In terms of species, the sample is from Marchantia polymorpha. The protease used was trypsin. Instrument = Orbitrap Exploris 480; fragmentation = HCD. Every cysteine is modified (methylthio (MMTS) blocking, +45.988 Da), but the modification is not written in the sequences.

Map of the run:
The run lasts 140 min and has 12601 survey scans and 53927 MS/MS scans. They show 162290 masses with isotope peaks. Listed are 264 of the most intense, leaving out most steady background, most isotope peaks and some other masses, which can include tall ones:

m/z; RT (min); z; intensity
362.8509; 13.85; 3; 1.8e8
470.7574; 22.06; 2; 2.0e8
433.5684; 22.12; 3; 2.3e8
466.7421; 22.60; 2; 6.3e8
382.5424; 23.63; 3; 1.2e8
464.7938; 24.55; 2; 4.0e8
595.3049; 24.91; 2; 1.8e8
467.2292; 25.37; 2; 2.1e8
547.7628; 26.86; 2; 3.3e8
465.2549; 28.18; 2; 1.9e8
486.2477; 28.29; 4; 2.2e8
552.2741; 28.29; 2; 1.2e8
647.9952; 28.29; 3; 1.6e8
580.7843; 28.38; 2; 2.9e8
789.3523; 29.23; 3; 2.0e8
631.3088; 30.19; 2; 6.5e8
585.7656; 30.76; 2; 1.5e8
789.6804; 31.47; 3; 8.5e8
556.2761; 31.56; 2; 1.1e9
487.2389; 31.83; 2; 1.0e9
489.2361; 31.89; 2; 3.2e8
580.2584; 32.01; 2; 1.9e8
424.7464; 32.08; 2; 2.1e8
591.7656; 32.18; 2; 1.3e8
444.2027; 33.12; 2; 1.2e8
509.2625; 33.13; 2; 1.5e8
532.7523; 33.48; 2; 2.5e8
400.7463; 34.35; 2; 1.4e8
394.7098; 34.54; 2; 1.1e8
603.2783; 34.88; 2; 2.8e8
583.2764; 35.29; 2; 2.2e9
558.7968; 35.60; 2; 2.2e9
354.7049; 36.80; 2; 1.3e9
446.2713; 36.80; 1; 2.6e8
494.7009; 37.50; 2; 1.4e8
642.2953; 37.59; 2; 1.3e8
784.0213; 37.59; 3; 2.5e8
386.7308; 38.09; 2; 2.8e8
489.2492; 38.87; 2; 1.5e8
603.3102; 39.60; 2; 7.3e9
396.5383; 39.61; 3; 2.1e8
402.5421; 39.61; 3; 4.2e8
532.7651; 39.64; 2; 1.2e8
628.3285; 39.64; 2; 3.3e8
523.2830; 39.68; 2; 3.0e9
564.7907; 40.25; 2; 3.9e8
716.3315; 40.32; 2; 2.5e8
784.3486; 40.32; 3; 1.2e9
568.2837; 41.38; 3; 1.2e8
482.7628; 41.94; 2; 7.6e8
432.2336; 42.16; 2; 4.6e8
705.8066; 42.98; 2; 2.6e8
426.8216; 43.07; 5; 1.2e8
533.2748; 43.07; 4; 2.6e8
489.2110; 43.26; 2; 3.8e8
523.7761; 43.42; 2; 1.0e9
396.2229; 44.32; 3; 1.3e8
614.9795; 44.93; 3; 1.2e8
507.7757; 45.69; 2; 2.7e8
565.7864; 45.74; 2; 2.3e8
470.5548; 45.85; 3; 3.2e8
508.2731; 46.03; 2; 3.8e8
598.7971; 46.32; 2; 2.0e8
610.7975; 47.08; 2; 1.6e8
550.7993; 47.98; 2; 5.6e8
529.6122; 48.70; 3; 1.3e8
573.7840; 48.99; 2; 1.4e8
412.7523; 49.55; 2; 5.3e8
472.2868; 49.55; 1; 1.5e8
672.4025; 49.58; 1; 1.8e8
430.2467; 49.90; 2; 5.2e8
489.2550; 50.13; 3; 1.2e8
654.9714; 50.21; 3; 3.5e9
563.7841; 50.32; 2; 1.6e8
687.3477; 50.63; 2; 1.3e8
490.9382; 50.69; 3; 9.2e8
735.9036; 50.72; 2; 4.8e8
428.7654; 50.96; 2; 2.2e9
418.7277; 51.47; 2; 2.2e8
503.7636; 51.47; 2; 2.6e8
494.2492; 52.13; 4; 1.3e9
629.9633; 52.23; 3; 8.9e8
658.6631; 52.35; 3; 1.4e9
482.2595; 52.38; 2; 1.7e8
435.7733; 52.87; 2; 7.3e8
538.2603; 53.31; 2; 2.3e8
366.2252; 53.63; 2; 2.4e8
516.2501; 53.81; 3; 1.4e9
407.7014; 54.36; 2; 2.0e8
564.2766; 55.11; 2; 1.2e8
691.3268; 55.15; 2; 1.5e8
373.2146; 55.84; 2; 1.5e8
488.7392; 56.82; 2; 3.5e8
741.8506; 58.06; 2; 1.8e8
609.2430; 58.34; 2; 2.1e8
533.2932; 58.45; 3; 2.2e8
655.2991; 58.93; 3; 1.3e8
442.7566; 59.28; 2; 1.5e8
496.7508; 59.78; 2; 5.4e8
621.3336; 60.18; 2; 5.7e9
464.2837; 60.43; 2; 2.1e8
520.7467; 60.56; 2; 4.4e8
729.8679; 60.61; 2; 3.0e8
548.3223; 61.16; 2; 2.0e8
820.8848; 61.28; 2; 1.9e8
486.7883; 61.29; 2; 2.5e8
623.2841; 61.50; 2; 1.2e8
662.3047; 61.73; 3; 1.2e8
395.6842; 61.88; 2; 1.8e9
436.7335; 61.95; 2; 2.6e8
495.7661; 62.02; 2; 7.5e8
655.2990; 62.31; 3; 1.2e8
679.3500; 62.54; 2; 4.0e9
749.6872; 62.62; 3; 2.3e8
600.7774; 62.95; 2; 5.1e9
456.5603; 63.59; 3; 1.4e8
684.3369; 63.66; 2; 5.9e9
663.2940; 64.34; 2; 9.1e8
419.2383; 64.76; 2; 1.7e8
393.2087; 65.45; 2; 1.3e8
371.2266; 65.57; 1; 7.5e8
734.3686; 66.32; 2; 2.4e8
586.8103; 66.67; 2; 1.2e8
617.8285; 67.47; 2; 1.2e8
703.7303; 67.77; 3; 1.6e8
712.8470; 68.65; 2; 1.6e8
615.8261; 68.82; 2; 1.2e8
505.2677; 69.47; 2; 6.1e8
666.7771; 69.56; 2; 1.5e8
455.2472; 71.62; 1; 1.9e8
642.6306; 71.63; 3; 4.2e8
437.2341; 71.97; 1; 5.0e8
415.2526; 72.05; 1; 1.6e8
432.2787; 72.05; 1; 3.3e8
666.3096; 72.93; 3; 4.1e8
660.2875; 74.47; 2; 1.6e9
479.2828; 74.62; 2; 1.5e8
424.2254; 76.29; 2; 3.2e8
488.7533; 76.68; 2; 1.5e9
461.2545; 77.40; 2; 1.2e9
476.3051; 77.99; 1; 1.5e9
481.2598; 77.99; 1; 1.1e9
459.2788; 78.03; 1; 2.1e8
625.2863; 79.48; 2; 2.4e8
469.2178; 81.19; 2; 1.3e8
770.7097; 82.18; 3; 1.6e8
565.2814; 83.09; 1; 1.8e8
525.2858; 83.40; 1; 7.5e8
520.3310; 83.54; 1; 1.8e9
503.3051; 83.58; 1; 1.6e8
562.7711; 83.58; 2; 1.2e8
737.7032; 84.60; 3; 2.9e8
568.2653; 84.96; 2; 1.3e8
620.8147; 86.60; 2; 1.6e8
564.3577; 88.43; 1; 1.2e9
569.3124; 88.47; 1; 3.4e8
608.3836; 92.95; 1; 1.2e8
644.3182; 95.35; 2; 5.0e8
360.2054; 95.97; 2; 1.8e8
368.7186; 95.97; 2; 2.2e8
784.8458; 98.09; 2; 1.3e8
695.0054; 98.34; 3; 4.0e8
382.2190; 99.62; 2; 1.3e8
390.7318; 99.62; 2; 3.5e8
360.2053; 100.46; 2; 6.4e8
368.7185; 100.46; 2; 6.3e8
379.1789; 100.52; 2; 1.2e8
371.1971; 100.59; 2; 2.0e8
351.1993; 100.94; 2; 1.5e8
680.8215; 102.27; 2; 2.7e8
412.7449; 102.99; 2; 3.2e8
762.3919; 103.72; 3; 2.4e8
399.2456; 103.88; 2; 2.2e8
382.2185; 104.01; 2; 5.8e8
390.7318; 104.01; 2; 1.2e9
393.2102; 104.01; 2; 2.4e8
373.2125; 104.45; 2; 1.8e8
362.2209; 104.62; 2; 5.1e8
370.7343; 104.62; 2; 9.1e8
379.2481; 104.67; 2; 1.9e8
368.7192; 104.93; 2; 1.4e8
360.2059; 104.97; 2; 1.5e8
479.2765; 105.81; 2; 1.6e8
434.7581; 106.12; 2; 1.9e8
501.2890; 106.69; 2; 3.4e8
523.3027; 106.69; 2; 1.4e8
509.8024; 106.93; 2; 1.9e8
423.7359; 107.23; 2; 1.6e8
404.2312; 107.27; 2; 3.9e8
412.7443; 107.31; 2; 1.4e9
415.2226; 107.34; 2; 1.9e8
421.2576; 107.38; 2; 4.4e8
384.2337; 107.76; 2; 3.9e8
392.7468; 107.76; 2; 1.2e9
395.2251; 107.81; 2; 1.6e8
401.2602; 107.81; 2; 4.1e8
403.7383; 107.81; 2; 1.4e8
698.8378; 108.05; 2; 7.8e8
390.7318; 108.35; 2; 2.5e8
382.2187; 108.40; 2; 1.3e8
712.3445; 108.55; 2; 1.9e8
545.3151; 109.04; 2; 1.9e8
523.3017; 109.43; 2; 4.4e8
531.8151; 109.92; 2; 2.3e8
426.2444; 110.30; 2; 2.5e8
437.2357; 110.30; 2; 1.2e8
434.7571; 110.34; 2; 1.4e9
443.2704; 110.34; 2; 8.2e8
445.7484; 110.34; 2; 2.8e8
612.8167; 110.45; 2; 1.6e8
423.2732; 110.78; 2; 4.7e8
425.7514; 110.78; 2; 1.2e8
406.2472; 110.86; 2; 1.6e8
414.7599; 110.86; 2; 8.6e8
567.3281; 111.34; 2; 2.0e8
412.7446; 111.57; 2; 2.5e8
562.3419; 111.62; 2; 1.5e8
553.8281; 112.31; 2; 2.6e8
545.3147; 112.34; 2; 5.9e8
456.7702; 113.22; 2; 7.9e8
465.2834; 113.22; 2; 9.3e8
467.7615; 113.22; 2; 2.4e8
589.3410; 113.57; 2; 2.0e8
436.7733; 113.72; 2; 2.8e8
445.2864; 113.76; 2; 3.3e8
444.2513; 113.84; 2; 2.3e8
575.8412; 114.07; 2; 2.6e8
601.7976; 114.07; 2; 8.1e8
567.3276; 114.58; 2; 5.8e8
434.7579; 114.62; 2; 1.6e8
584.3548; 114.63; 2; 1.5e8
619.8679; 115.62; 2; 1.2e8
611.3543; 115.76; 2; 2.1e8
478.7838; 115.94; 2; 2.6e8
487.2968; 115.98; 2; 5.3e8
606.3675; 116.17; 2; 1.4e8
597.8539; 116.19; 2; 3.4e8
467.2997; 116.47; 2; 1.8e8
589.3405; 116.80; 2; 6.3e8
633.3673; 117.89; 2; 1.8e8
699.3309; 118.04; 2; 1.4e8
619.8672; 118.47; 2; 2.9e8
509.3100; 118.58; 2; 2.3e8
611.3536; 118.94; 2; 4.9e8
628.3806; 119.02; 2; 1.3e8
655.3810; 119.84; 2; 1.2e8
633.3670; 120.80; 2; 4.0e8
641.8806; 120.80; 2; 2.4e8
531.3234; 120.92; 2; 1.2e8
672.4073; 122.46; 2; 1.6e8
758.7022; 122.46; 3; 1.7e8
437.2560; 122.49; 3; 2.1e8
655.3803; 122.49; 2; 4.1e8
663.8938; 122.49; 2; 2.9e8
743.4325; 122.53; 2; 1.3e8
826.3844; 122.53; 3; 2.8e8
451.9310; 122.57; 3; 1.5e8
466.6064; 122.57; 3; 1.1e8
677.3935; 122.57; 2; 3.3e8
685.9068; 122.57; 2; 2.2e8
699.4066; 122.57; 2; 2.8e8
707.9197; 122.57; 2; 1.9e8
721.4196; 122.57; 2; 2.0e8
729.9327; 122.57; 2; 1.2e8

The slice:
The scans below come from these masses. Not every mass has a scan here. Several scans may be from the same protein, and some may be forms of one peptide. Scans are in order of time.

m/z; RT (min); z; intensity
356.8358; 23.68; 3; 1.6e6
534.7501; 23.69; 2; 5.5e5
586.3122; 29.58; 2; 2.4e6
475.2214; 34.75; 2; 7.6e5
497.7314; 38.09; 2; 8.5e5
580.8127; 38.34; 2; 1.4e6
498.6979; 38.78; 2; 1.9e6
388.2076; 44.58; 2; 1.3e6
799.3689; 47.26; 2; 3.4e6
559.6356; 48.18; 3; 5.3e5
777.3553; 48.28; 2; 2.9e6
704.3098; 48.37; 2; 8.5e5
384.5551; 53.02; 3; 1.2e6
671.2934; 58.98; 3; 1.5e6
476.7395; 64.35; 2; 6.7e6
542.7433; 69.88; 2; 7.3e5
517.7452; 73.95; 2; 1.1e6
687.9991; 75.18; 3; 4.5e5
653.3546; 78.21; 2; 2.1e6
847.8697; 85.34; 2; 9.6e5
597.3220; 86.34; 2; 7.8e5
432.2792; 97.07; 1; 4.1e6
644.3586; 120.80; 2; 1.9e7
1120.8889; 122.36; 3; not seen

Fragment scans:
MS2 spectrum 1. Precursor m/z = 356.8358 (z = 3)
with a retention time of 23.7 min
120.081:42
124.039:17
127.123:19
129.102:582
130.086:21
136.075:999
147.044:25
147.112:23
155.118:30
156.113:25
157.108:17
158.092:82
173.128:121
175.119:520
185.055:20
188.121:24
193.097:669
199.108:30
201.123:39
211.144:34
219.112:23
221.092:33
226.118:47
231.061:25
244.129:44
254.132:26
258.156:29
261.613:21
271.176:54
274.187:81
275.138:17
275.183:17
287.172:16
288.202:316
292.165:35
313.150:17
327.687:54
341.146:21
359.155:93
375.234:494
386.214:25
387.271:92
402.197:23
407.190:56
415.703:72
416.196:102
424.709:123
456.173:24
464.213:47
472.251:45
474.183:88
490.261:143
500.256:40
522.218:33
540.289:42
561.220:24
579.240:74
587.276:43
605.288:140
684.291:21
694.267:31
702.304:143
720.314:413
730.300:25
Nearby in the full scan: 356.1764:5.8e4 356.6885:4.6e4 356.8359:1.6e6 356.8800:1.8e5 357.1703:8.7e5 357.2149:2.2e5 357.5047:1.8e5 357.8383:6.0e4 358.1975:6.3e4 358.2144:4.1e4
Proposed sequence: GYKDDDSIR, confident, 99%
Assignments: 175.119 = y(1); 288.202 = y(2); 375.234 = y(3); 188.121 = y(3)(2+); 490.261 = y(4); 605.288 = y(5); 720.314 = y(6); 424.709 = y(7)(2+); 221.092 = b(2); 464.213 = b(4); 579.240 = b(5); 694.267 = b(6); 157.108 = y(1)-H2O; 158.092 = y(1)-NH3; 271.176 = y(2)-NH3; 472.251 = y(4)-H2O; 587.276 = y(5)-H2O; 702.304 = y(6)-H2O; 415.703 = y(7)-H2O(2+); 416.196 = y(7)-NH3(2+); 193.097 = a(2); 173.128 = internal SI-CO; 201.123 = internal SI; 231.061 = internal DD; 244.129 = internal KD; 292.165 = internal YK; 359.155 = internal KDD; 407.190 = internal YKD; 474.183 = internal KDDD; 522.218 = internal YKDD; 136.075 = immonium Y

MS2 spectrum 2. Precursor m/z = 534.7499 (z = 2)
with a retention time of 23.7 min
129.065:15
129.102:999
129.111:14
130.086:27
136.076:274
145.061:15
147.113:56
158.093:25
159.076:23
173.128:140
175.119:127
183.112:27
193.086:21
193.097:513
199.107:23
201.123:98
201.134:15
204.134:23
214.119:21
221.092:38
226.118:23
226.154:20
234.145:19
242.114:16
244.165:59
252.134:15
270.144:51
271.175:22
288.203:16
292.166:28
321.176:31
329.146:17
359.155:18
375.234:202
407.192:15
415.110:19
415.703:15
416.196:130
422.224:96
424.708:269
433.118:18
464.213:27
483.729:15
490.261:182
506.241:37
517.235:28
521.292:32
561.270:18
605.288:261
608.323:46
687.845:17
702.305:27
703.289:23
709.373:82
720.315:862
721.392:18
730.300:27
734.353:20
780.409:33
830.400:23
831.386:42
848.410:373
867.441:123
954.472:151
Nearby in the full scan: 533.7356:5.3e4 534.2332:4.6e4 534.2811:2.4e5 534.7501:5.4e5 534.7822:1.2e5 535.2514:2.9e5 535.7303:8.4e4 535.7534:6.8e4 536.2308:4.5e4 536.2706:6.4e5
The same neutral mass as scan 1, at another charge and at about the same time. Recurring here: that scan's b(4), y(1), y(2), y(3), y(4), y(5), y(6) and y(7)(2+).
Proposed sequence: GYKDDDSIR, confident, 99%
Assignments: 175.119 = y(1); 288.203 = y(2); 375.234 = y(3); 490.261 = y(4); 605.288 = y(5); 720.315 = y(6); 848.410 = y(7); 424.708 = y(7)(2+); 506.241 = y(8)(2+); 221.092 = b(2); 464.213 = b(4); 158.093 = y(1)-NH3; 271.175 = y(2)-NH3; 702.305 = y(6)-H2O; 703.289 = y(6)-NH3; 830.400 = y(7)-H2O; 831.386 = y(7)-NH3; 415.703 = y(7)-H2O(2+); 416.196 = y(7)-NH3(2+); 193.097 = a(2); 173.128 = internal SI-CO; 183.112 = internal SI-H2O; 201.123 = internal SI; 292.166 = internal YK; 359.155 = internal KDD; 407.192 = internal YKD; 433.118 = internal DDDS; 136.076 = immonium Y

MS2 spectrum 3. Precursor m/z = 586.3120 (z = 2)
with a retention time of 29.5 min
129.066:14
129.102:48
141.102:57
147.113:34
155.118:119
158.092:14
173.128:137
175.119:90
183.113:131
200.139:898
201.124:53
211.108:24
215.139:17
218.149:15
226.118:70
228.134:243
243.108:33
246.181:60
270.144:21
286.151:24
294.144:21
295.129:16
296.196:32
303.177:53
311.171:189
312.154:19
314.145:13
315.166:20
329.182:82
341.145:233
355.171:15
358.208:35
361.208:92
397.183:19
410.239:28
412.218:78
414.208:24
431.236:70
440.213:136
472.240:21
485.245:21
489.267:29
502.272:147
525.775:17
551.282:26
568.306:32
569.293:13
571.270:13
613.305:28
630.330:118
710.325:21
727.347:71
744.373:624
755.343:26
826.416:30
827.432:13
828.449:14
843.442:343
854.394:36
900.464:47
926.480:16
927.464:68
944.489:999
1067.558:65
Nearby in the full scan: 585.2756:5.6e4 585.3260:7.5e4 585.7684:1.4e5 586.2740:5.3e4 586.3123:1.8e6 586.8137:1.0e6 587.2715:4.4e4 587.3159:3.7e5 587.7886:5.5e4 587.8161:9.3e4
Proposed sequence: NITVNQAQQR, confident, 99%
Assignments: 175.119 = y(1); 303.177 = y(2); 431.236 = y(3); 502.272 = y(4); 630.330 = y(5); 744.373 = y(6); 843.442 = y(7); 944.489 = y(8); 228.134 = b(2); 329.182 = b(3); 158.092 = y(1)-NH3; 286.151 = y(2)-NH3; 414.208 = y(3)-NH3; 485.245 = y(4)-NH3; 613.305 = y(5)-NH3; 727.347 = y(6)-NH3; 826.416 = y(7)-NH3; 926.480 = y(8)-H2O; 927.464 = y(8)-NH3; 211.108 = b(2)-NH3; 311.171 = b(3)-H2O; 312.154 = b(3)-NH3; 410.239 = b(4)-H2O; 200.139 = a(2); 173.128 = internal TV-CO; 183.113 = internal TV-H2O; 201.124 = internal TV; 215.139 = internal IT; 243.108 = internal NQ; 314.145 = internal NQA; 315.166 = internal TVN

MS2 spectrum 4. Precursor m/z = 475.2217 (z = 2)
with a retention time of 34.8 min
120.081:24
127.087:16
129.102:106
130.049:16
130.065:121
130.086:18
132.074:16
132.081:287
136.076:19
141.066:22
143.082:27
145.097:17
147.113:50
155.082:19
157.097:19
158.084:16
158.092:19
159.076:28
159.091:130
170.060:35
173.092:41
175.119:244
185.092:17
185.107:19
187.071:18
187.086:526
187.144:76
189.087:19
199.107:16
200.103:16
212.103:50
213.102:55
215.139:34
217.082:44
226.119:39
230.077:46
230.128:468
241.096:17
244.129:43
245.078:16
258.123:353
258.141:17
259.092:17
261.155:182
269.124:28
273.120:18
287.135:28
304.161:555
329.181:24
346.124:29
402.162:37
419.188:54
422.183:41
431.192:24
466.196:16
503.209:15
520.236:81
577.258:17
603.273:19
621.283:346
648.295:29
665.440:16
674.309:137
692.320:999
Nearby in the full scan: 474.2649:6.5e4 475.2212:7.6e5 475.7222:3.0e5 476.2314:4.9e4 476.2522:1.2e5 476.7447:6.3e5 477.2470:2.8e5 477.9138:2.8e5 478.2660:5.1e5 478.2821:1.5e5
Proposed sequence: AWATTDER, confident, 99%
Assignments: 175.119 = y(1); 304.161 = y(2); 419.188 = y(3); 520.236 = y(4); 621.283 = y(5); 692.320 = y(6); 258.123 = b(2); 158.092 = y(1)-NH3; 287.135 = y(2)-NH3; 402.162 = y(3)-NH3; 503.209 = y(4)-NH3; 603.273 = y(5)-H2O; 674.309 = y(6)-H2O; 431.192 = y(7)-NH3(2+); 230.128 = a(2); 145.097 = internal AT-CO; 155.082 = internal AT-H2O; 173.092 = internal AT; 189.087 = internal TD-CO; 217.082 = internal TD; 245.078 = internal DE; 346.124 = internal TDE; 159.091 = immonium W

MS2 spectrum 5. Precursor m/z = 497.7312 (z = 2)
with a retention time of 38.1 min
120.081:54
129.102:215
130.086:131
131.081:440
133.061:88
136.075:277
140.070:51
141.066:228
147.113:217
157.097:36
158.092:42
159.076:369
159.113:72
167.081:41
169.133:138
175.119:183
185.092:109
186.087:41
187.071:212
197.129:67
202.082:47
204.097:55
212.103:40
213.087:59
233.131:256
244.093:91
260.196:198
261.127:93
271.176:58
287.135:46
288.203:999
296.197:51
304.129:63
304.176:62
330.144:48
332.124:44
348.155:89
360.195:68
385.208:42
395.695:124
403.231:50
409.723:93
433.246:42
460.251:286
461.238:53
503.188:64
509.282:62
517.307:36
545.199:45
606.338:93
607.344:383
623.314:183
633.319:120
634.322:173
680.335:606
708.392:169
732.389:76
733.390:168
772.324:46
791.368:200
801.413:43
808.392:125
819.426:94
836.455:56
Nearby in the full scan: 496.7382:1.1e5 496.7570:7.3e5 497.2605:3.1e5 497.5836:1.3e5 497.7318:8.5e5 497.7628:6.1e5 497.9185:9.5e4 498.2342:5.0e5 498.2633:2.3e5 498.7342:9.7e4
Proposed sequence: ADQGYGDIR, confident, 99%
Assignments: 175.119 = y(1); 288.203 = y(2); 403.231 = y(3); 460.251 = y(4); 623.314 = y(5); 680.335 = y(6); 808.392 = y(7); 187.071 = b(2); 158.092 = y(1)-NH3; 271.176 = y(2)-NH3; 791.368 = y(7)-NH3; 395.695 = y(7)-H2O(2+); 159.076 = a(2); 287.135 = a(3); 186.087 = internal QG; 244.093 = internal DQ; 136.075 = immonium Y

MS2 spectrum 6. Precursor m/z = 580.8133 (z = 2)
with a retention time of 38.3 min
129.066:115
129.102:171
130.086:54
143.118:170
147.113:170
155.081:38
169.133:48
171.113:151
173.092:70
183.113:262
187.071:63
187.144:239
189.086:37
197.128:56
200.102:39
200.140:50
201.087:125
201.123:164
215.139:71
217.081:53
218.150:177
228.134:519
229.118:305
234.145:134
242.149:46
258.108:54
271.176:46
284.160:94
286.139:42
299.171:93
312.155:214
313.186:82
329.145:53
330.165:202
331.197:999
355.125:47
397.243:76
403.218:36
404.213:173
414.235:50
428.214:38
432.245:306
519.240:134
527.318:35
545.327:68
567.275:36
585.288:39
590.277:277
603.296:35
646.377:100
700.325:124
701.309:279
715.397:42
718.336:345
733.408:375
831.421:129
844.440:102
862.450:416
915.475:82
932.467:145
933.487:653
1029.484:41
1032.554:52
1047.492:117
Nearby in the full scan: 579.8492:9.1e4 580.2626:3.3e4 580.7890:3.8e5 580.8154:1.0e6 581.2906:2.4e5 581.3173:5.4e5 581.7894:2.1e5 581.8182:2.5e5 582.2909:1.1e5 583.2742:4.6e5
Proposed sequence: GAVAESTLTPSK, probable, 90%
Assignments: 147.113 = y(1); 234.145 = y(2); 331.197 = y(3); 432.245 = y(4); 545.327 = y(5); 646.377 = y(6); 733.408 = y(7); 862.450 = y(8); 933.487 = y(9); 1032.554 = y(10); 129.066 = b(2); 228.134 = b(3); 299.171 = b(4); 428.214 = b(5); 129.102 = y(1)-H2O; 130.086 = y(1)-NH3; 313.186 = y(3)-H2O; 414.235 = y(4)-H2O; 527.318 = y(5)-H2O; 715.397 = y(7)-H2O; 844.440 = y(8)-H2O; 915.475 = y(9)-H2O; 200.140 = a(3); 271.176 = a(4); 143.118 = internal AV-CO; 171.113 = internal AV; 173.092 = internal AE-CO; 187.144 = internal TL-CO; 189.086 = internal ST; 197.128 = internal TL-H2O; 201.087 = internal AE; 215.139 = internal TL; 217.081 = internal ES; 242.149 = internal AVA; 286.139 = internal TPS; 403.218 = internal STLT

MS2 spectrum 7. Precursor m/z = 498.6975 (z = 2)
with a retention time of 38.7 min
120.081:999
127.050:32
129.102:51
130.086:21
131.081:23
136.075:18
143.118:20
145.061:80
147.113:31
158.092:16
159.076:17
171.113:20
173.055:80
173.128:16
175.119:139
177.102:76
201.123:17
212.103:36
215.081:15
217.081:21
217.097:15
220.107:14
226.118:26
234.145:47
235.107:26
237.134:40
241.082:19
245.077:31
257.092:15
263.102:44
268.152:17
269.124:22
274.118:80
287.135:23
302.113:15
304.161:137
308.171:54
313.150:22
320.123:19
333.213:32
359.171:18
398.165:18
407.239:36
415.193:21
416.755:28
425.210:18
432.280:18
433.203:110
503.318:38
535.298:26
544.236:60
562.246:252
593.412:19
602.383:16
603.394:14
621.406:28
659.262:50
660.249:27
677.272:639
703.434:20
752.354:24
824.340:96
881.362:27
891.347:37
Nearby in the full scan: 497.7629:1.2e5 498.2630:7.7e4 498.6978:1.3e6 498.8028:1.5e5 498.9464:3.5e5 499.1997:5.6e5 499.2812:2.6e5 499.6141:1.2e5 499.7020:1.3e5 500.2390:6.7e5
Proposed sequence: DGFDEEER, confident, 99%
Assignments: 175.119 = y(1); 304.161 = y(2); 433.203 = y(3); 562.246 = y(4); 677.272 = y(5); 824.340 = y(6); 881.362 = y(7); 173.055 = b(2); 320.123 = b(3); 158.092 = y(1)-NH3; 287.135 = y(2)-NH3; 415.193 = y(3)-H2O; 544.236 = y(4)-H2O; 659.262 = y(5)-H2O; 660.249 = y(5)-NH3; 302.113 = b(3)-H2O; 145.061 = a(2); 217.081 = internal DE-CO; 235.107 = internal FD-CO; 245.077 = internal DE; 263.102 = internal FD; 120.081 = immonium F

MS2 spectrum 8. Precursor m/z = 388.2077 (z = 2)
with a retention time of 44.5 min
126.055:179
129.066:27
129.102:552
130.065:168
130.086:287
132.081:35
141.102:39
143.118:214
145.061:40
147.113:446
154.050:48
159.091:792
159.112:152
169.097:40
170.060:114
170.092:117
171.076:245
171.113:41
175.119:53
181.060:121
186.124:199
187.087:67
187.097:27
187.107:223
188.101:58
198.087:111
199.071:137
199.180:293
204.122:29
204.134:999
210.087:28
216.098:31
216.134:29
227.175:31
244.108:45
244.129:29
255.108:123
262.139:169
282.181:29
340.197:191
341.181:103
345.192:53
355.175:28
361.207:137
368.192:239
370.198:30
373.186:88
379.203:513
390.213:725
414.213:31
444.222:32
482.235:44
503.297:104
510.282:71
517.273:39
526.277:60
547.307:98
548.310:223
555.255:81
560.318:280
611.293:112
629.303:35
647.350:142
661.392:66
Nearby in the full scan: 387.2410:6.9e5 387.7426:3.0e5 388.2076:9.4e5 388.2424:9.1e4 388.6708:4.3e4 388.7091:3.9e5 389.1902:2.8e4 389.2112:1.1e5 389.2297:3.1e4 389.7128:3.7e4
Proposed sequence: QSGLWGK, confident, 99%
Assignments: 147.113 = y(1); 204.134 = y(2); 390.213 = y(3); 503.297 = y(4); 560.318 = y(5); 647.350 = y(6); 216.098 = b(2); 629.303 = b(6); 129.102 = y(1)-H2O; 130.086 = y(1)-NH3; 186.124 = y(2)-H2O; 187.107 = y(2)-NH3; 373.186 = y(3)-NH3; 198.087 = b(2)-H2O; 199.071 = b(2)-NH3; 255.108 = b(3)-H2O; 368.192 = b(4)-H2O; 555.255 = b(5)-NH3; 611.293 = b(6)-H2O; 188.101 = a(2); 379.203 = precursor-H2O(2+); 143.118 = internal GL-CO; 145.061 = internal SG; 171.113 = internal GL; 244.108 = internal WG; 414.213 = internal GLWG; 444.222 = internal SGLW; 159.091 = immonium W

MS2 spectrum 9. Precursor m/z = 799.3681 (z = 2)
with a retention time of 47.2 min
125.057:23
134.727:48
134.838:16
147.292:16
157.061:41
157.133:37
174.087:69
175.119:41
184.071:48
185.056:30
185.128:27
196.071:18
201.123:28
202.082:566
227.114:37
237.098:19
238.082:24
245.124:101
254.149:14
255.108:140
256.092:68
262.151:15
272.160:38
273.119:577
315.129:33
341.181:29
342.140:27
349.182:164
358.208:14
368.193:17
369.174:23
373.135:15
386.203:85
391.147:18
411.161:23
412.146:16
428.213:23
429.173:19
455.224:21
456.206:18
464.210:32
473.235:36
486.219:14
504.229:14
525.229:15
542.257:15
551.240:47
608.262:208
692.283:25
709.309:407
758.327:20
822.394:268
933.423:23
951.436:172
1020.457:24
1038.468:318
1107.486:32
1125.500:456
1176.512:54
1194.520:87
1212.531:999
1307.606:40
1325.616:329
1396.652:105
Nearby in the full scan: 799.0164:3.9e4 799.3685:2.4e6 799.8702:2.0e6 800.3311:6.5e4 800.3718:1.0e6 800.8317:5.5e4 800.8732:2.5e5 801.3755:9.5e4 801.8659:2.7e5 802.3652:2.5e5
Proposed sequence: NSALSSSEITGSDSSR, confident, 99%
Assignments: 175.119 = y(1); 262.151 = y(2); 349.182 = y(3); 464.210 = y(4); 551.240 = y(5); 608.262 = y(6); 709.309 = y(7); 822.394 = y(8); 951.436 = y(9); 1038.468 = y(10); 1125.500 = y(11); 1212.531 = y(12); 1325.616 = y(13); 1396.652 = y(14); 202.082 = b(2); 273.119 = b(3); 386.203 = b(4); 473.235 = b(5); 692.283 = y(7)-NH3; 933.423 = y(9)-H2O; 1020.457 = y(10)-H2O; 1107.486 = y(11)-H2O; 1194.520 = y(12)-H2O; 1307.606 = y(13)-H2O; 184.071 = b(2)-H2O; 185.056 = b(2)-NH3; 255.108 = b(3)-H2O; 256.092 = b(3)-NH3; 368.193 = b(4)-H2O; 369.174 = b(4)-NH3; 455.224 = b(5)-H2O; 456.206 = b(5)-NH3; 542.257 = b(6)-H2O; 758.327 = b(8)-H2O; 174.087 = a(2); 245.124 = a(3); 358.208 = a(4); 157.133 = internal AL-CO; 185.128 = internal AL; 201.123 = internal LS; 254.149 = internal SAL-H2O; 272.160 = internal SAL; 391.147 = internal SSSE

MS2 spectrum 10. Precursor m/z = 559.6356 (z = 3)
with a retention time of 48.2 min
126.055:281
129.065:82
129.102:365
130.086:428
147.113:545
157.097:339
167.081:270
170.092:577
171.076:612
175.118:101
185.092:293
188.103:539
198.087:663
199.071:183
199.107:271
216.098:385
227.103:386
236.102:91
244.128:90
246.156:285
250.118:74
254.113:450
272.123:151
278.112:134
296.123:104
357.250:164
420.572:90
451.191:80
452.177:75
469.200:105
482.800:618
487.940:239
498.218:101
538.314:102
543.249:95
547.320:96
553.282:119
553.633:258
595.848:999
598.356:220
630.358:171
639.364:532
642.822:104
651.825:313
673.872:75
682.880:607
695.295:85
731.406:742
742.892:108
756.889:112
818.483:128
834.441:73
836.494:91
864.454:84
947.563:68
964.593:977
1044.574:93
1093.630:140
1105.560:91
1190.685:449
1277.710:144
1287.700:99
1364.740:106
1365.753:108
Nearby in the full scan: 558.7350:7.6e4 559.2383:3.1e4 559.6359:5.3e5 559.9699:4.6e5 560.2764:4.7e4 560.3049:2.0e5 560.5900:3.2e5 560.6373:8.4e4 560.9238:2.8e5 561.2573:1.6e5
Proposed sequence: QSPSSPEPLRPGSPLK, confident, 99%
Assignments: 147.113 = y(1); 357.250 = y(3); 598.356 = y(6); 964.593 = y(9); 482.800 = y(9)(2+); 1093.630 = y(10); 547.320 = y(10)(2+); 1190.685 = y(11); 595.848 = y(11)(2+); 1277.710 = y(12); 639.364 = y(12)(2+); 1364.740 = y(13); 682.880 = y(13)(2+); 731.406 = y(14)(2+); 487.940 = y(14)(3+); 216.098 = b(2); 129.102 = y(1)-H2O; 130.086 = y(1)-NH3; 947.563 = y(9)-NH3; 538.314 = y(10)-H2O(2+); 630.358 = y(12)-H2O(2+); 673.872 = y(13)-H2O(2+); 198.087 = b(2)-H2O; 199.071 = b(2)-NH3; 296.123 = b(3)-NH3; 469.200 = b(5)-H2O; 695.295 = b(7)-H2O; 651.825 = b(13)-H2O(2+); 756.889 = b(15)-H2O(2+); 188.103 = a(2); 553.633 = precursor-H2O(3+); 157.097 = internal SP-CO; 167.081 = internal SP-H2O; 185.092 = internal SP; 199.107 = internal PE-CO; 227.103 = internal PE; 254.113 = internal SPS-H2O; 272.123 = internal SPS; 498.218 = internal PSSPE; 1365.753 = y(13) isotope

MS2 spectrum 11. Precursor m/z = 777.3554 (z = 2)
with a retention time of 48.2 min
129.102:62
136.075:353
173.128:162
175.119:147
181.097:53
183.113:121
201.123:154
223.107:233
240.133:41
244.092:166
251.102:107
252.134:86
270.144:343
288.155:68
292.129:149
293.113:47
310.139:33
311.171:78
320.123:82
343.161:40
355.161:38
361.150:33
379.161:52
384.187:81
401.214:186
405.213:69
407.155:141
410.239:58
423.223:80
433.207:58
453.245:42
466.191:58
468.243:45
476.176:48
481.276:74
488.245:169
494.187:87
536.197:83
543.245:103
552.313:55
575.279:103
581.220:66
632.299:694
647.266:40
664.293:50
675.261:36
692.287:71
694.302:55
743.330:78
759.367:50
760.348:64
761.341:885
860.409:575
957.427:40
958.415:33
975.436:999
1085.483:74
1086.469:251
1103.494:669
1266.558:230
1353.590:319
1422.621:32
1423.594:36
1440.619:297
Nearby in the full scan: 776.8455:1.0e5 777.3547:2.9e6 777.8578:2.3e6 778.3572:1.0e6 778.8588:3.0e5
Proposed sequence: ISSYQDVEGSSPER, confident, 99%
Assignments: 175.119 = y(1); 401.214 = y(3); 488.245 = y(4); 575.279 = y(5); 632.299 = y(6); 761.341 = y(7); 860.409 = y(8); 975.436 = y(9); 1103.494 = y(10); 1266.558 = y(11); 1353.590 = y(12); 1440.619 = y(13); 201.123 = b(2); 288.155 = b(3); 694.302 = b(6); 384.187 = y(3)-NH3; 743.330 = y(7)-H2O; 957.427 = y(9)-H2O; 958.415 = y(9)-NH3; 1085.483 = y(10)-H2O; 1086.469 = y(10)-NH3; 543.245 = y(10)-H2O(2+); 1422.621 = y(13)-H2O; 1423.594 = y(13)-NH3; 183.113 = b(2)-H2O; 270.144 = b(3)-H2O; 433.207 = b(4)-H2O; 173.128 = a(2); 223.107 = internal SY-CO; 244.092 = internal QD; 251.102 = internal SY; 292.129 = internal YQ; 343.161 = internal QDV; 361.150 = internal SYQ-H2O; 379.161 = internal SYQ; 407.155 = internal YQD; 466.191 = internal SSYQ; 494.187 = internal SYQD; 136.075 = immonium Y

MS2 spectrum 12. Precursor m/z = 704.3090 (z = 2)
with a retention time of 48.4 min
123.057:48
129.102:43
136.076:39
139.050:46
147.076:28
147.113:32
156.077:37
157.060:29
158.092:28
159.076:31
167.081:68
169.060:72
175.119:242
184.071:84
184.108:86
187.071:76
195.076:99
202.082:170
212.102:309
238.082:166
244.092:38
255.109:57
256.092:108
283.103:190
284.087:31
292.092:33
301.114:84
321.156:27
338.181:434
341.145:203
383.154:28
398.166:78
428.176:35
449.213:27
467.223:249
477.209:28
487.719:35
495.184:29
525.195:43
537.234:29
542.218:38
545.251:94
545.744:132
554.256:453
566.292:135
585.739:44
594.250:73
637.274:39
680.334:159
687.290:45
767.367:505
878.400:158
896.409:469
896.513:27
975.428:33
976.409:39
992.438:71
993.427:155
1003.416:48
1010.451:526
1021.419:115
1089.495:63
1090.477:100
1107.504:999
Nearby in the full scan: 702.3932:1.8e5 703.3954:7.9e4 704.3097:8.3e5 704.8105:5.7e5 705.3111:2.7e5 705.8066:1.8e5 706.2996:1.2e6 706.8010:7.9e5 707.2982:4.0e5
Proposed sequence: (ac)-GSNPNESNVEYR, confident, 99%
Assignments: 175.119 = y(1); 338.181 = y(2); 467.223 = y(3); 566.292 = y(4); 680.334 = y(5); 767.367 = y(6); 896.409 = y(7); 1010.451 = y(8); 1107.504 = y(9); 554.256 = y(9)(2+); 187.071 = b(2); 301.114 = b(3); 398.166 = b(4); 158.092 = y(1)-NH3; 321.156 = y(2)-NH3; 449.213 = y(3)-H2O; 878.400 = y(7)-H2O; 992.438 = y(8)-H2O; 993.427 = y(8)-NH3; 1089.495 = y(9)-H2O; 1090.477 = y(9)-NH3; 545.251 = y(9)-H2O(2+); 545.744 = y(9)-NH3(2+); 169.060 = b(2)-H2O; 283.103 = b(3)-H2O; 284.087 = b(3)-NH3; 495.184 = b(5)-NH3; 159.076 = a(2); 184.071 = internal SN-H2O; 184.108 = internal NP-CO; 202.082 = internal SN; 212.102 = internal NP; 244.092 = internal NE; 341.145 = internal PNE; 428.176 = internal PNES; 542.218 = internal PNESN; 136.076 = immonium Y

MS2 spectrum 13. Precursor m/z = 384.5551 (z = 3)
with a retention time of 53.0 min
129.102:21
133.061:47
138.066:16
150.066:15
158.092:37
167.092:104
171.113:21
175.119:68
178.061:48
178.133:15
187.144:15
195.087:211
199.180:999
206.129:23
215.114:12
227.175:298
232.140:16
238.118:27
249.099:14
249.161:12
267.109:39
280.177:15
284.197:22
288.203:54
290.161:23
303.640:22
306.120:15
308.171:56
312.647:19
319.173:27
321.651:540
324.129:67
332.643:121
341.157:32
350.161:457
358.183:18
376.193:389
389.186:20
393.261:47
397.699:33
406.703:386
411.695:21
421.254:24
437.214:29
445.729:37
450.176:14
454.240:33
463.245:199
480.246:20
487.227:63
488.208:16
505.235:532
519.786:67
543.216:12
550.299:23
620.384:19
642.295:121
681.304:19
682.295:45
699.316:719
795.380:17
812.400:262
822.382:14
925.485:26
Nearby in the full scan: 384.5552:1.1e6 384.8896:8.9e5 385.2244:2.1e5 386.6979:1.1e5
Proposed sequence: LLLLGHEGSGR, confident, 99%
Assignments: 175.119 = y(1); 232.140 = y(2); 319.173 = y(3); 376.193 = y(4); 505.235 = y(5); 642.295 = y(6); 321.651 = y(6)(2+); 699.316 = y(7); 350.161 = y(7)(2+); 812.400 = y(8); 406.703 = y(8)(2+); 925.485 = y(9); 463.245 = y(9)(2+); 519.786 = y(10)(2+); 227.175 = b(2); 158.092 = y(1)-NH3; 215.114 = y(2)-NH3; 358.183 = y(4)-H2O; 487.227 = y(5)-H2O; 488.208 = y(5)-NH3; 312.647 = y(6)-H2O(2+); 681.304 = y(7)-H2O; 682.295 = y(7)-NH3; 341.157 = y(7)-H2O(2+); 795.380 = y(8)-NH3; 397.699 = y(8)-H2O(2+); 454.240 = y(9)-H2O(2+); 199.180 = a(2); 167.092 = internal GH-CO; 171.113 = internal LG; 195.087 = internal GH; 249.099 = internal HE-H2O; 267.109 = internal HE; 284.197 = internal LLG; 306.120 = internal GHE-H2O; 308.171 = internal LGH; 324.129 = internal GHE; 421.254 = internal LLGH; 437.214 = internal LGHE

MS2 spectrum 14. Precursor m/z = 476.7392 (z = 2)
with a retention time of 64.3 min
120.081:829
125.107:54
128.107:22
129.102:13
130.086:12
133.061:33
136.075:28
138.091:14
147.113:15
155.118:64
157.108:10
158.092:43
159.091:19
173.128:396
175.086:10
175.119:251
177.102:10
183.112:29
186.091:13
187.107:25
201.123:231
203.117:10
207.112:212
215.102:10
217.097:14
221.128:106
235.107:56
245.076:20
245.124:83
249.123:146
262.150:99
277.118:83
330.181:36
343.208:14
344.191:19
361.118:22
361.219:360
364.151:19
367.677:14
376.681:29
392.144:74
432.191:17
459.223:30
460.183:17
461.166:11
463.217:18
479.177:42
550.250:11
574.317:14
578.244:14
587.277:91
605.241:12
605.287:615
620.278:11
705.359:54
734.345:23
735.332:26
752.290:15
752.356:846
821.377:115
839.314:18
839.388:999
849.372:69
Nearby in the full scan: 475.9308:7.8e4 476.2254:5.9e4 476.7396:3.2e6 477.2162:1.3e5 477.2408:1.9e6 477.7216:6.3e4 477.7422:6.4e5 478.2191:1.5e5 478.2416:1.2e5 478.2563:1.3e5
Proposed sequence: LSFEDVSR, confident, 99%
Assignments: 175.119 = y(1); 262.150 = y(2); 361.219 = y(3); 605.287 = y(5); 752.356 = y(6); 376.681 = y(6)(2+); 839.388 = y(7); 201.123 = b(2); 157.108 = y(1)-H2O; 158.092 = y(1)-NH3; 245.124 = y(2)-NH3; 343.208 = y(3)-H2O; 344.191 = y(3)-NH3; 587.277 = y(5)-H2O; 734.345 = y(6)-H2O; 735.332 = y(6)-NH3; 367.677 = y(6)-H2O(2+); 821.377 = y(7)-H2O; 183.112 = b(2)-H2O; 330.181 = b(3)-H2O; 459.223 = b(4)-H2O; 173.128 = a(2); 187.107 = internal VS; 207.112 = internal SF-CO; 215.102 = internal DV; 217.097 = internal SF-H2O; 235.107 = internal SF; 245.076 = internal ED; 249.123 = internal FE-CO; 277.118 = internal FE; 364.151 = internal SFE; 392.144 = internal FED; 479.177 = internal SFED; 120.081 = immonium F

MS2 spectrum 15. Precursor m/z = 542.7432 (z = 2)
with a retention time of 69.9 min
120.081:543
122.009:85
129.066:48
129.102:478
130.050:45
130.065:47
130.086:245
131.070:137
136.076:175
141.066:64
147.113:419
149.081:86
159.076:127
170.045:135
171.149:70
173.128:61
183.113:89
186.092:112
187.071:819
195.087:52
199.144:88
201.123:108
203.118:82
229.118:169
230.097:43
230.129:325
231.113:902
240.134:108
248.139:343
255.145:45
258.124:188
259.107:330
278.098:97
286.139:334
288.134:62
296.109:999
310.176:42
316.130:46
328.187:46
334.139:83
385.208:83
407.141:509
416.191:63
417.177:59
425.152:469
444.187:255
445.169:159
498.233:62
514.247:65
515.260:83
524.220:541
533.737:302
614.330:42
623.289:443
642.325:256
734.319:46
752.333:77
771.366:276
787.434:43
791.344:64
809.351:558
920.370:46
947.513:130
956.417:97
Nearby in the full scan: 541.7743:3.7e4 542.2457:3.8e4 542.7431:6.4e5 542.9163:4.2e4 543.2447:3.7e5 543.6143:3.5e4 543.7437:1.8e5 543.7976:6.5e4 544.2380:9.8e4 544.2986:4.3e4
Proposed sequence: QFGEVVECK, confident, 99%
Assignments: 147.113 = y(1); 296.109 = y(2); 425.152 = y(3); 524.220 = y(4); 623.289 = y(5); 752.333 = y(6); 809.351 = y(7); 956.417 = y(8); 129.102 = y(1)-H2O; 130.086 = y(1)-NH3; 278.098 = y(2)-H2O; 407.141 = y(3)-H2O; 734.319 = y(6)-H2O; 791.344 = y(7)-H2O; 258.124 = b(2)-H2O; 259.107 = b(2)-NH3; 316.130 = b(3)-NH3; 444.187 = b(4)-H2O; 445.169 = b(4)-NH3; 642.325 = b(6)-H2O; 771.366 = b(7)-H2O; 920.370 = b(8)-H2O; 248.139 = a(2); 533.737 = precursor-H2O(2+); 159.076 = internal GE-CO; 171.149 = internal VV-CO; 187.071 = internal GE; 199.144 = internal VV; 201.123 = internal EV-CO; 229.118 = internal EV; 286.139 = internal GEV; 310.176 = internal EVV-H2O; 328.187 = internal EVV; 334.139 = internal FGE; 385.208 = internal GEVV; 120.081 = immonium F

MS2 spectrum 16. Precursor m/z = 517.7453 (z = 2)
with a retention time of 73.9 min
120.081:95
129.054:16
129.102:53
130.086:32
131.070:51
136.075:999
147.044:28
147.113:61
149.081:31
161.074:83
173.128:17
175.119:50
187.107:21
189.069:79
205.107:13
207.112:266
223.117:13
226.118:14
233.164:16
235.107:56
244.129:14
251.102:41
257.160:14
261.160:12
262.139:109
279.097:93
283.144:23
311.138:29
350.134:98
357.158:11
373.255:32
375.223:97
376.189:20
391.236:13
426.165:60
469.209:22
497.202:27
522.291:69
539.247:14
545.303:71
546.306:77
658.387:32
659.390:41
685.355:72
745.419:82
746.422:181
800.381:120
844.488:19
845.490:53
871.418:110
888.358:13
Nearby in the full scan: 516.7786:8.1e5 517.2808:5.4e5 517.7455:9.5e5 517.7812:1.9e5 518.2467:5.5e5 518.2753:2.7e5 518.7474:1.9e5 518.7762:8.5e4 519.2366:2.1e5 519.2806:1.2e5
Proposed sequence: YADYFLDK, confident, 99%
Assignments: 147.113 = y(1); 262.139 = y(2); 375.223 = y(3); 522.291 = y(4); 685.355 = y(5); 800.381 = y(6); 871.418 = y(7); 235.107 = b(2); 350.134 = b(3); 129.102 = y(1)-H2O; 130.086 = y(1)-NH3; 244.129 = y(2)-H2O; 207.112 = a(2); 233.164 = internal FL-CO; 251.102 = internal DY-CO; 261.160 = internal FL; 279.097 = internal DY; 283.144 = internal YF-CO; 311.138 = internal YF; 376.189 = internal FLD; 426.165 = internal DYF; 497.202 = internal ADYF; 539.247 = internal DYFL; 120.081 = immonium F; 136.075 = immonium Y

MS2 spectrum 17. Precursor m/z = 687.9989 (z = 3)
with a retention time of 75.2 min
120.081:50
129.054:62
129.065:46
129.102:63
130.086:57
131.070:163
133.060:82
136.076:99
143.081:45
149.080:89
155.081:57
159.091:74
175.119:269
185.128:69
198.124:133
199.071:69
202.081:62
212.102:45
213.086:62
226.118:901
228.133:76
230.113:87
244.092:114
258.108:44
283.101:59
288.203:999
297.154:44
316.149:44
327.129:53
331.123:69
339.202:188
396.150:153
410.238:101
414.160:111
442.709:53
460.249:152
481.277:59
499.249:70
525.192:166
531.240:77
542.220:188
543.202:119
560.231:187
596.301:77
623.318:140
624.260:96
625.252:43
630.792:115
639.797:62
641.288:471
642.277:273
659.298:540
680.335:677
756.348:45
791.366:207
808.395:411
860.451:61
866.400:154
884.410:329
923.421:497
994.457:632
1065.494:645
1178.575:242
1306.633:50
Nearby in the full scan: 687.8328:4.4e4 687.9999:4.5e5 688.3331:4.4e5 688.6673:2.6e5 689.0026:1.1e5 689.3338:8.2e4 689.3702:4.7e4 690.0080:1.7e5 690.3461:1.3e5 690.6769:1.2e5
Against scan 5, this peptide measures about 1067.53 Da heavier. The peaks in common include that scan's y(1), y(2), y(4), y(5), y(6) and y(7).
Proposed sequence: QTNSEVPQIAADQGYGDIR, confident, 99%
Assignments: 175.119 = y(1); 288.203 = y(2); 460.249 = y(4); 623.318 = y(5); 680.335 = y(6); 808.395 = y(7); 923.421 = y(8); 994.457 = y(9); 1065.494 = y(10); 1178.575 = y(11); 1306.633 = y(12); 230.113 = b(2); 560.231 = b(5); 659.298 = b(6); 756.348 = b(7); 884.410 = b(8); 791.366 = y(7)-NH3; 212.102 = b(2)-H2O; 213.086 = b(2)-NH3; 327.129 = b(3)-NH3; 414.160 = b(4)-NH3; 542.220 = b(5)-H2O; 543.202 = b(5)-NH3; 641.288 = b(6)-H2O; 642.277 = b(6)-NH3; 866.400 = b(8)-H2O; 143.081 = internal AA; 185.128 = internal IA; 198.124 = internal PQ-CO; 202.081 = internal NS; 226.118 = internal PQ; 244.092 = internal DQ; 258.108 = internal AAD; 316.149 = internal SEV; 331.123 = internal NSE; 339.202 = internal PQI; 410.238 = internal PQIA; 481.277 = internal PQIAA; 596.301 = internal PQIAAD; 136.076 = immonium Y

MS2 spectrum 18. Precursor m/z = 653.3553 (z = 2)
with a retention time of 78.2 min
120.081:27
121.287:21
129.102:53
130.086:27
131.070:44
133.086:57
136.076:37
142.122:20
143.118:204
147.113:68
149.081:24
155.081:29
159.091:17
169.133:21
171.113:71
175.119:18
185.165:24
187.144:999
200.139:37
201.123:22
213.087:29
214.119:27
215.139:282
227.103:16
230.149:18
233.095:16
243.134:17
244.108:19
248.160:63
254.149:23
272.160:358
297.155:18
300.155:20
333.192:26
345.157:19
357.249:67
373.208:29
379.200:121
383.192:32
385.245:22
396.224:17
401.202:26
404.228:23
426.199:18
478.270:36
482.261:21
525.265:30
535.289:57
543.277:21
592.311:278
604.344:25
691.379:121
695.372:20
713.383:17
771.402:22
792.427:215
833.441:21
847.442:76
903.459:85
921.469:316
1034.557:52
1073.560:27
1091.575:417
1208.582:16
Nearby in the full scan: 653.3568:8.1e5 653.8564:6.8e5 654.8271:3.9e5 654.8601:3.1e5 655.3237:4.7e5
Proposed sequence: not identified

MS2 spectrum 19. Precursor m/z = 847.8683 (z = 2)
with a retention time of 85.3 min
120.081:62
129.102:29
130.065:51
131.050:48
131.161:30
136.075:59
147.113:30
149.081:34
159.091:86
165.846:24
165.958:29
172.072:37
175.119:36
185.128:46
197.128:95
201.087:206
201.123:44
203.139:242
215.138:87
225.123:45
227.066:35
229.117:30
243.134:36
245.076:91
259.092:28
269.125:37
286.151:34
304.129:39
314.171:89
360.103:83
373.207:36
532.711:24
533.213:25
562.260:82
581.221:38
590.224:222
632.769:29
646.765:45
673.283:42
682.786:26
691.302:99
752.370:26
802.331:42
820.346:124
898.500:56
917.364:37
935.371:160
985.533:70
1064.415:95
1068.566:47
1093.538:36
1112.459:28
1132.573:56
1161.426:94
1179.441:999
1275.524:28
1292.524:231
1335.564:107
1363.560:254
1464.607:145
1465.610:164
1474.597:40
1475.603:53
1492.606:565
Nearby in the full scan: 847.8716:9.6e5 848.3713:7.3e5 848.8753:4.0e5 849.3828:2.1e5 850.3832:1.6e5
Proposed sequence: ERFEEEDEDLAEIA, confident, 99%
Assignments: 203.139 = y(2); 286.151 = b(2); 562.260 = b(4); 691.302 = b(5); 820.346 = b(6); 935.371 = b(7); 1064.415 = b(8); 532.711 = b(8)(2+); 1179.441 = b(9); 590.224 = b(9)(2+); 1292.524 = b(10); 646.765 = b(10)(2+); 1363.560 = b(11); 1492.606 = b(12); 185.128 = y(2)-H2O; 314.171 = y(3)-H2O; 269.125 = b(2)-NH3; 802.331 = b(6)-H2O; 917.364 = b(7)-H2O; 1161.426 = b(9)-H2O; 581.221 = b(9)-H2O(2+); 1474.597 = b(12)-H2O; 1335.564 = a(11); 1464.607 = a(12); 201.087 = internal AE; 201.123 = internal DL-CO; 215.138 = internal EI-CO; 225.123 = internal EI-H2O; 227.066 = internal ED-H2O; 229.117 = internal DL; 243.134 = internal EI; 245.076 = internal ED; 259.092 = internal EE; 360.103 = internal DED; 120.081 = immonium F; 533.213 = b(8)(2+) isotope; 1465.610 = a(12) isotope; 1475.603 = b(12)-H2O isotope

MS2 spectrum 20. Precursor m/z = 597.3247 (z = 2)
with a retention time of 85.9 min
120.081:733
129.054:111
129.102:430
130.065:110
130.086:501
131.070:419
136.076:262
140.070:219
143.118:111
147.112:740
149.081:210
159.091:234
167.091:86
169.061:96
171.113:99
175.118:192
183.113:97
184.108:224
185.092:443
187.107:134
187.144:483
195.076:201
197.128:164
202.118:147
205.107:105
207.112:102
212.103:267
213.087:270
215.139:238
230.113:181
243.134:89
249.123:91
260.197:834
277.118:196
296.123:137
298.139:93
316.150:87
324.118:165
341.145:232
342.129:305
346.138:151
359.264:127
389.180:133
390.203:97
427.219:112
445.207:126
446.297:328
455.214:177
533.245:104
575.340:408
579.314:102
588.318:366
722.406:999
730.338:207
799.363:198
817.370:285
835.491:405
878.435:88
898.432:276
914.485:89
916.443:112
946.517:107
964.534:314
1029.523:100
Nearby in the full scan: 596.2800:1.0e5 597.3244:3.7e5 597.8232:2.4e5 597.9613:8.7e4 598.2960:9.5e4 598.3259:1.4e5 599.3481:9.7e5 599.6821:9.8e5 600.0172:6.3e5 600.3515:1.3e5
Proposed sequence: QTELFESVLK, confident, 99%
Assignments: 147.112 = y(1); 260.197 = y(2); 359.264 = y(3); 446.297 = y(4); 575.340 = y(5); 722.406 = y(6); 835.491 = y(7); 964.534 = y(8); 230.113 = b(2); 129.102 = y(1)-H2O; 130.086 = y(1)-NH3; 946.517 = y(8)-H2O; 212.103 = b(2)-H2O; 213.087 = b(2)-NH3; 341.145 = b(3)-H2O; 342.129 = b(3)-NH3; 455.214 = b(4)-NH3; 730.338 = b(6)-H2O; 817.370 = b(7)-H2O; 916.443 = b(8)-H2O; 1029.523 = b(9)-H2O; 202.118 = a(2); 588.318 = precursor-H2O(2+); 187.107 = internal SV; 215.139 = internal EL-CO; 243.134 = internal EL; 249.123 = internal FE-CO; 277.118 = internal FE; 298.139 = internal ESV-H2O; 316.150 = internal ESV; 390.203 = internal ELF; 120.081 = immonium F

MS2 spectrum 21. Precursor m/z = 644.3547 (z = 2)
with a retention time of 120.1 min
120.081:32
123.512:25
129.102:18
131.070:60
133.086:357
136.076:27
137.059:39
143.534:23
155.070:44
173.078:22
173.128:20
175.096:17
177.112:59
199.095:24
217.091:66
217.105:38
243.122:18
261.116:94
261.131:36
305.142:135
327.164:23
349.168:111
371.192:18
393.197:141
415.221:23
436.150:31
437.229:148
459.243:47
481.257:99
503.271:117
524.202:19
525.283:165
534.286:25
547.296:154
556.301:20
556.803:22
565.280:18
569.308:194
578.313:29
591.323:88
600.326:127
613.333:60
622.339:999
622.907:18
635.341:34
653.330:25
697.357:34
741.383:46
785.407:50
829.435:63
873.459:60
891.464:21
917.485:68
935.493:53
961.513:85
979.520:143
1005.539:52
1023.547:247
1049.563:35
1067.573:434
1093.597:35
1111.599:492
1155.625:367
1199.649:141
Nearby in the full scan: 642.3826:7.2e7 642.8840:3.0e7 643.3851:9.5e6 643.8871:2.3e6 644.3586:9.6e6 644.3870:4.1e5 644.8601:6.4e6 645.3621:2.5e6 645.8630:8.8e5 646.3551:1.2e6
Proposed sequence: no peptide assigned

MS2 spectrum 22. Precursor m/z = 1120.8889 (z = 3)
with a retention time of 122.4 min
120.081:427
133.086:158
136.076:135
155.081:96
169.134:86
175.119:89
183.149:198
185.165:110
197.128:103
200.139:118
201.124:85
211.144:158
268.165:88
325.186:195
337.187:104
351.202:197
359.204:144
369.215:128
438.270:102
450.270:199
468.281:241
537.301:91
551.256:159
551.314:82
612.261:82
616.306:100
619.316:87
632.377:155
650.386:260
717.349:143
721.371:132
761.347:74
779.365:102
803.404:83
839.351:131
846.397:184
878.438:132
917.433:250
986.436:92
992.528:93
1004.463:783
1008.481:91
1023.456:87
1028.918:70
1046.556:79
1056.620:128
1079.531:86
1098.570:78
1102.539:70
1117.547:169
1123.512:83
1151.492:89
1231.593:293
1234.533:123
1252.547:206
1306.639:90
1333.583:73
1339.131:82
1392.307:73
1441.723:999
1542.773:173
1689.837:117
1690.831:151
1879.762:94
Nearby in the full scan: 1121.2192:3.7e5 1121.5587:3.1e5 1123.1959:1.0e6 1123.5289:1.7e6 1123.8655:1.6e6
Proposed sequence: SIPGLTVPSPDSGATGSFFTPINISAETGAESPR, probable, 90%
Assignments: 175.119 = y(1); 359.204 = y(3); 616.306 = y(6); 717.349 = y(7); 846.397 = y(8); 917.433 = y(9); 1004.463 = y(10); 1117.547 = y(11); 1231.593 = y(12); 1441.723 = y(14); 721.371 = y(14)(2+); 1542.773 = y(15); 1689.837 = y(16); 201.124 = b(2); 468.281 = b(5); 337.187 = b(4)-H2O; 450.270 = b(5)-H2O; 551.314 = b(6)-H2O; 650.386 = b(7)-H2O; 1046.556 = b(11)-H2O; 155.081 = internal PG; 169.134 = internal VP-CO; 183.149 = internal IP-CO; 197.128 = internal VP; 211.144 = internal IP; 268.165 = internal IPG; 325.186 = internal PIN; 369.215 = internal PGLT; 438.270 = internal PINI; 120.081 = immonium F; 1690.831 = y(16) isotope

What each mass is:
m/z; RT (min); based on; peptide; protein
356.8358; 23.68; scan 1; GYKDDDSIR; Uncharacterized protein (A0A176WEW8)
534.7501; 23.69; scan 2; GYKDDDSIR; Uncharacterized protein (A0A176WEW8)
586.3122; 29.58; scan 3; NITVNQAQQR; RRM domain-containing protein (A0AAF6ARN9)
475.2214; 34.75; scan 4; AWATTDER; RRM domain-containing protein (A0AAF6ARN9)
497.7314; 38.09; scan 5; ADQGYGDIR; Uncharacterized protein (A0A176WEW8)
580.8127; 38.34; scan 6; GAVAESTLTPSK; Uncharacterized protein (A0A176WEW8)
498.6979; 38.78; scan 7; DGFDEEER; Uncharacterized protein (A0A176WEW8)
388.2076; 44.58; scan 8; QSGLWGK; Uncharacterized protein (A0A176WEW8)
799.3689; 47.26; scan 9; NSALSSSEITGSDSSR; Uncharacterized protein (A0A176WEW8)
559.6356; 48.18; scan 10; QSPSSPEPLRPGSPLK; Uncharacterized protein (A0A176WEW8)
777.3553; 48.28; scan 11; ISSYQDVEGSSPER; Uncharacterized protein (A0A176WEW8)
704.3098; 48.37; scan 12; (ac)-GSNPNESNVEYR; RRM domain-containing protein (A0AAF6ARN9)
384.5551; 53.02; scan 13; LLLLGHEGSGR; Uncharacterized protein (A0A176WEW8)
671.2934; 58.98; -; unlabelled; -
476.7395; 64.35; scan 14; LSFEDVSR; Uncharacterized protein (A0A176WEW8)
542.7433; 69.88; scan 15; QFGEVVECK; RRM domain-containing protein (A0AAF6ARN9)
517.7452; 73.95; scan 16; YADYFLDK; Uncharacterized protein (A0A176WEW8)
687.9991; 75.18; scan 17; QTNSEVPQIAADQGYGDIR; Uncharacterized protein (A0A176WEW8)
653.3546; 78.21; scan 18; unlabelled; -
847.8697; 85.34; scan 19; ERFEEEDEDLAEIA; Uncharacterized protein (A0A176WEW8)
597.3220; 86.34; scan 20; QTELFESVLK; Uncharacterized protein (A0A176WEW8)
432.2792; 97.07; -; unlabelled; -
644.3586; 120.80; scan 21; probably an ethoxylated polymer, one of a series with steps of C2H4O; -
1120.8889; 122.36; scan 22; SIPGLTVPSPDSGATGSFFTPINISAETGAESPR; Uncharacterized protein (A0A176WEW8)

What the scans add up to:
- Scans 1, 2, 5, 6, 7, 8, 9, 10, 11, 13, 14, 16, 17, 19, 20 and 22: 15 peptides of Uncharacterized protein (AXG93_3384s1030, A0A176WEW8). These scans cover residues 255-270, 315-338, 434-467, 480-498, 537-548, 560-568, 740-746, 878-888, 901-908, 931-944, 1021-1028, 1067-1080 and 1133-1142 of its 1279 residues.
- Scans 3, 4, 12 and 15: 4 peptides of RRM domain-containing protein (Mp_1g18780, A0AAF6ARN9). These scans cover residues 2-13, 20-27, 34-42 and 82-91 of its 193 residues.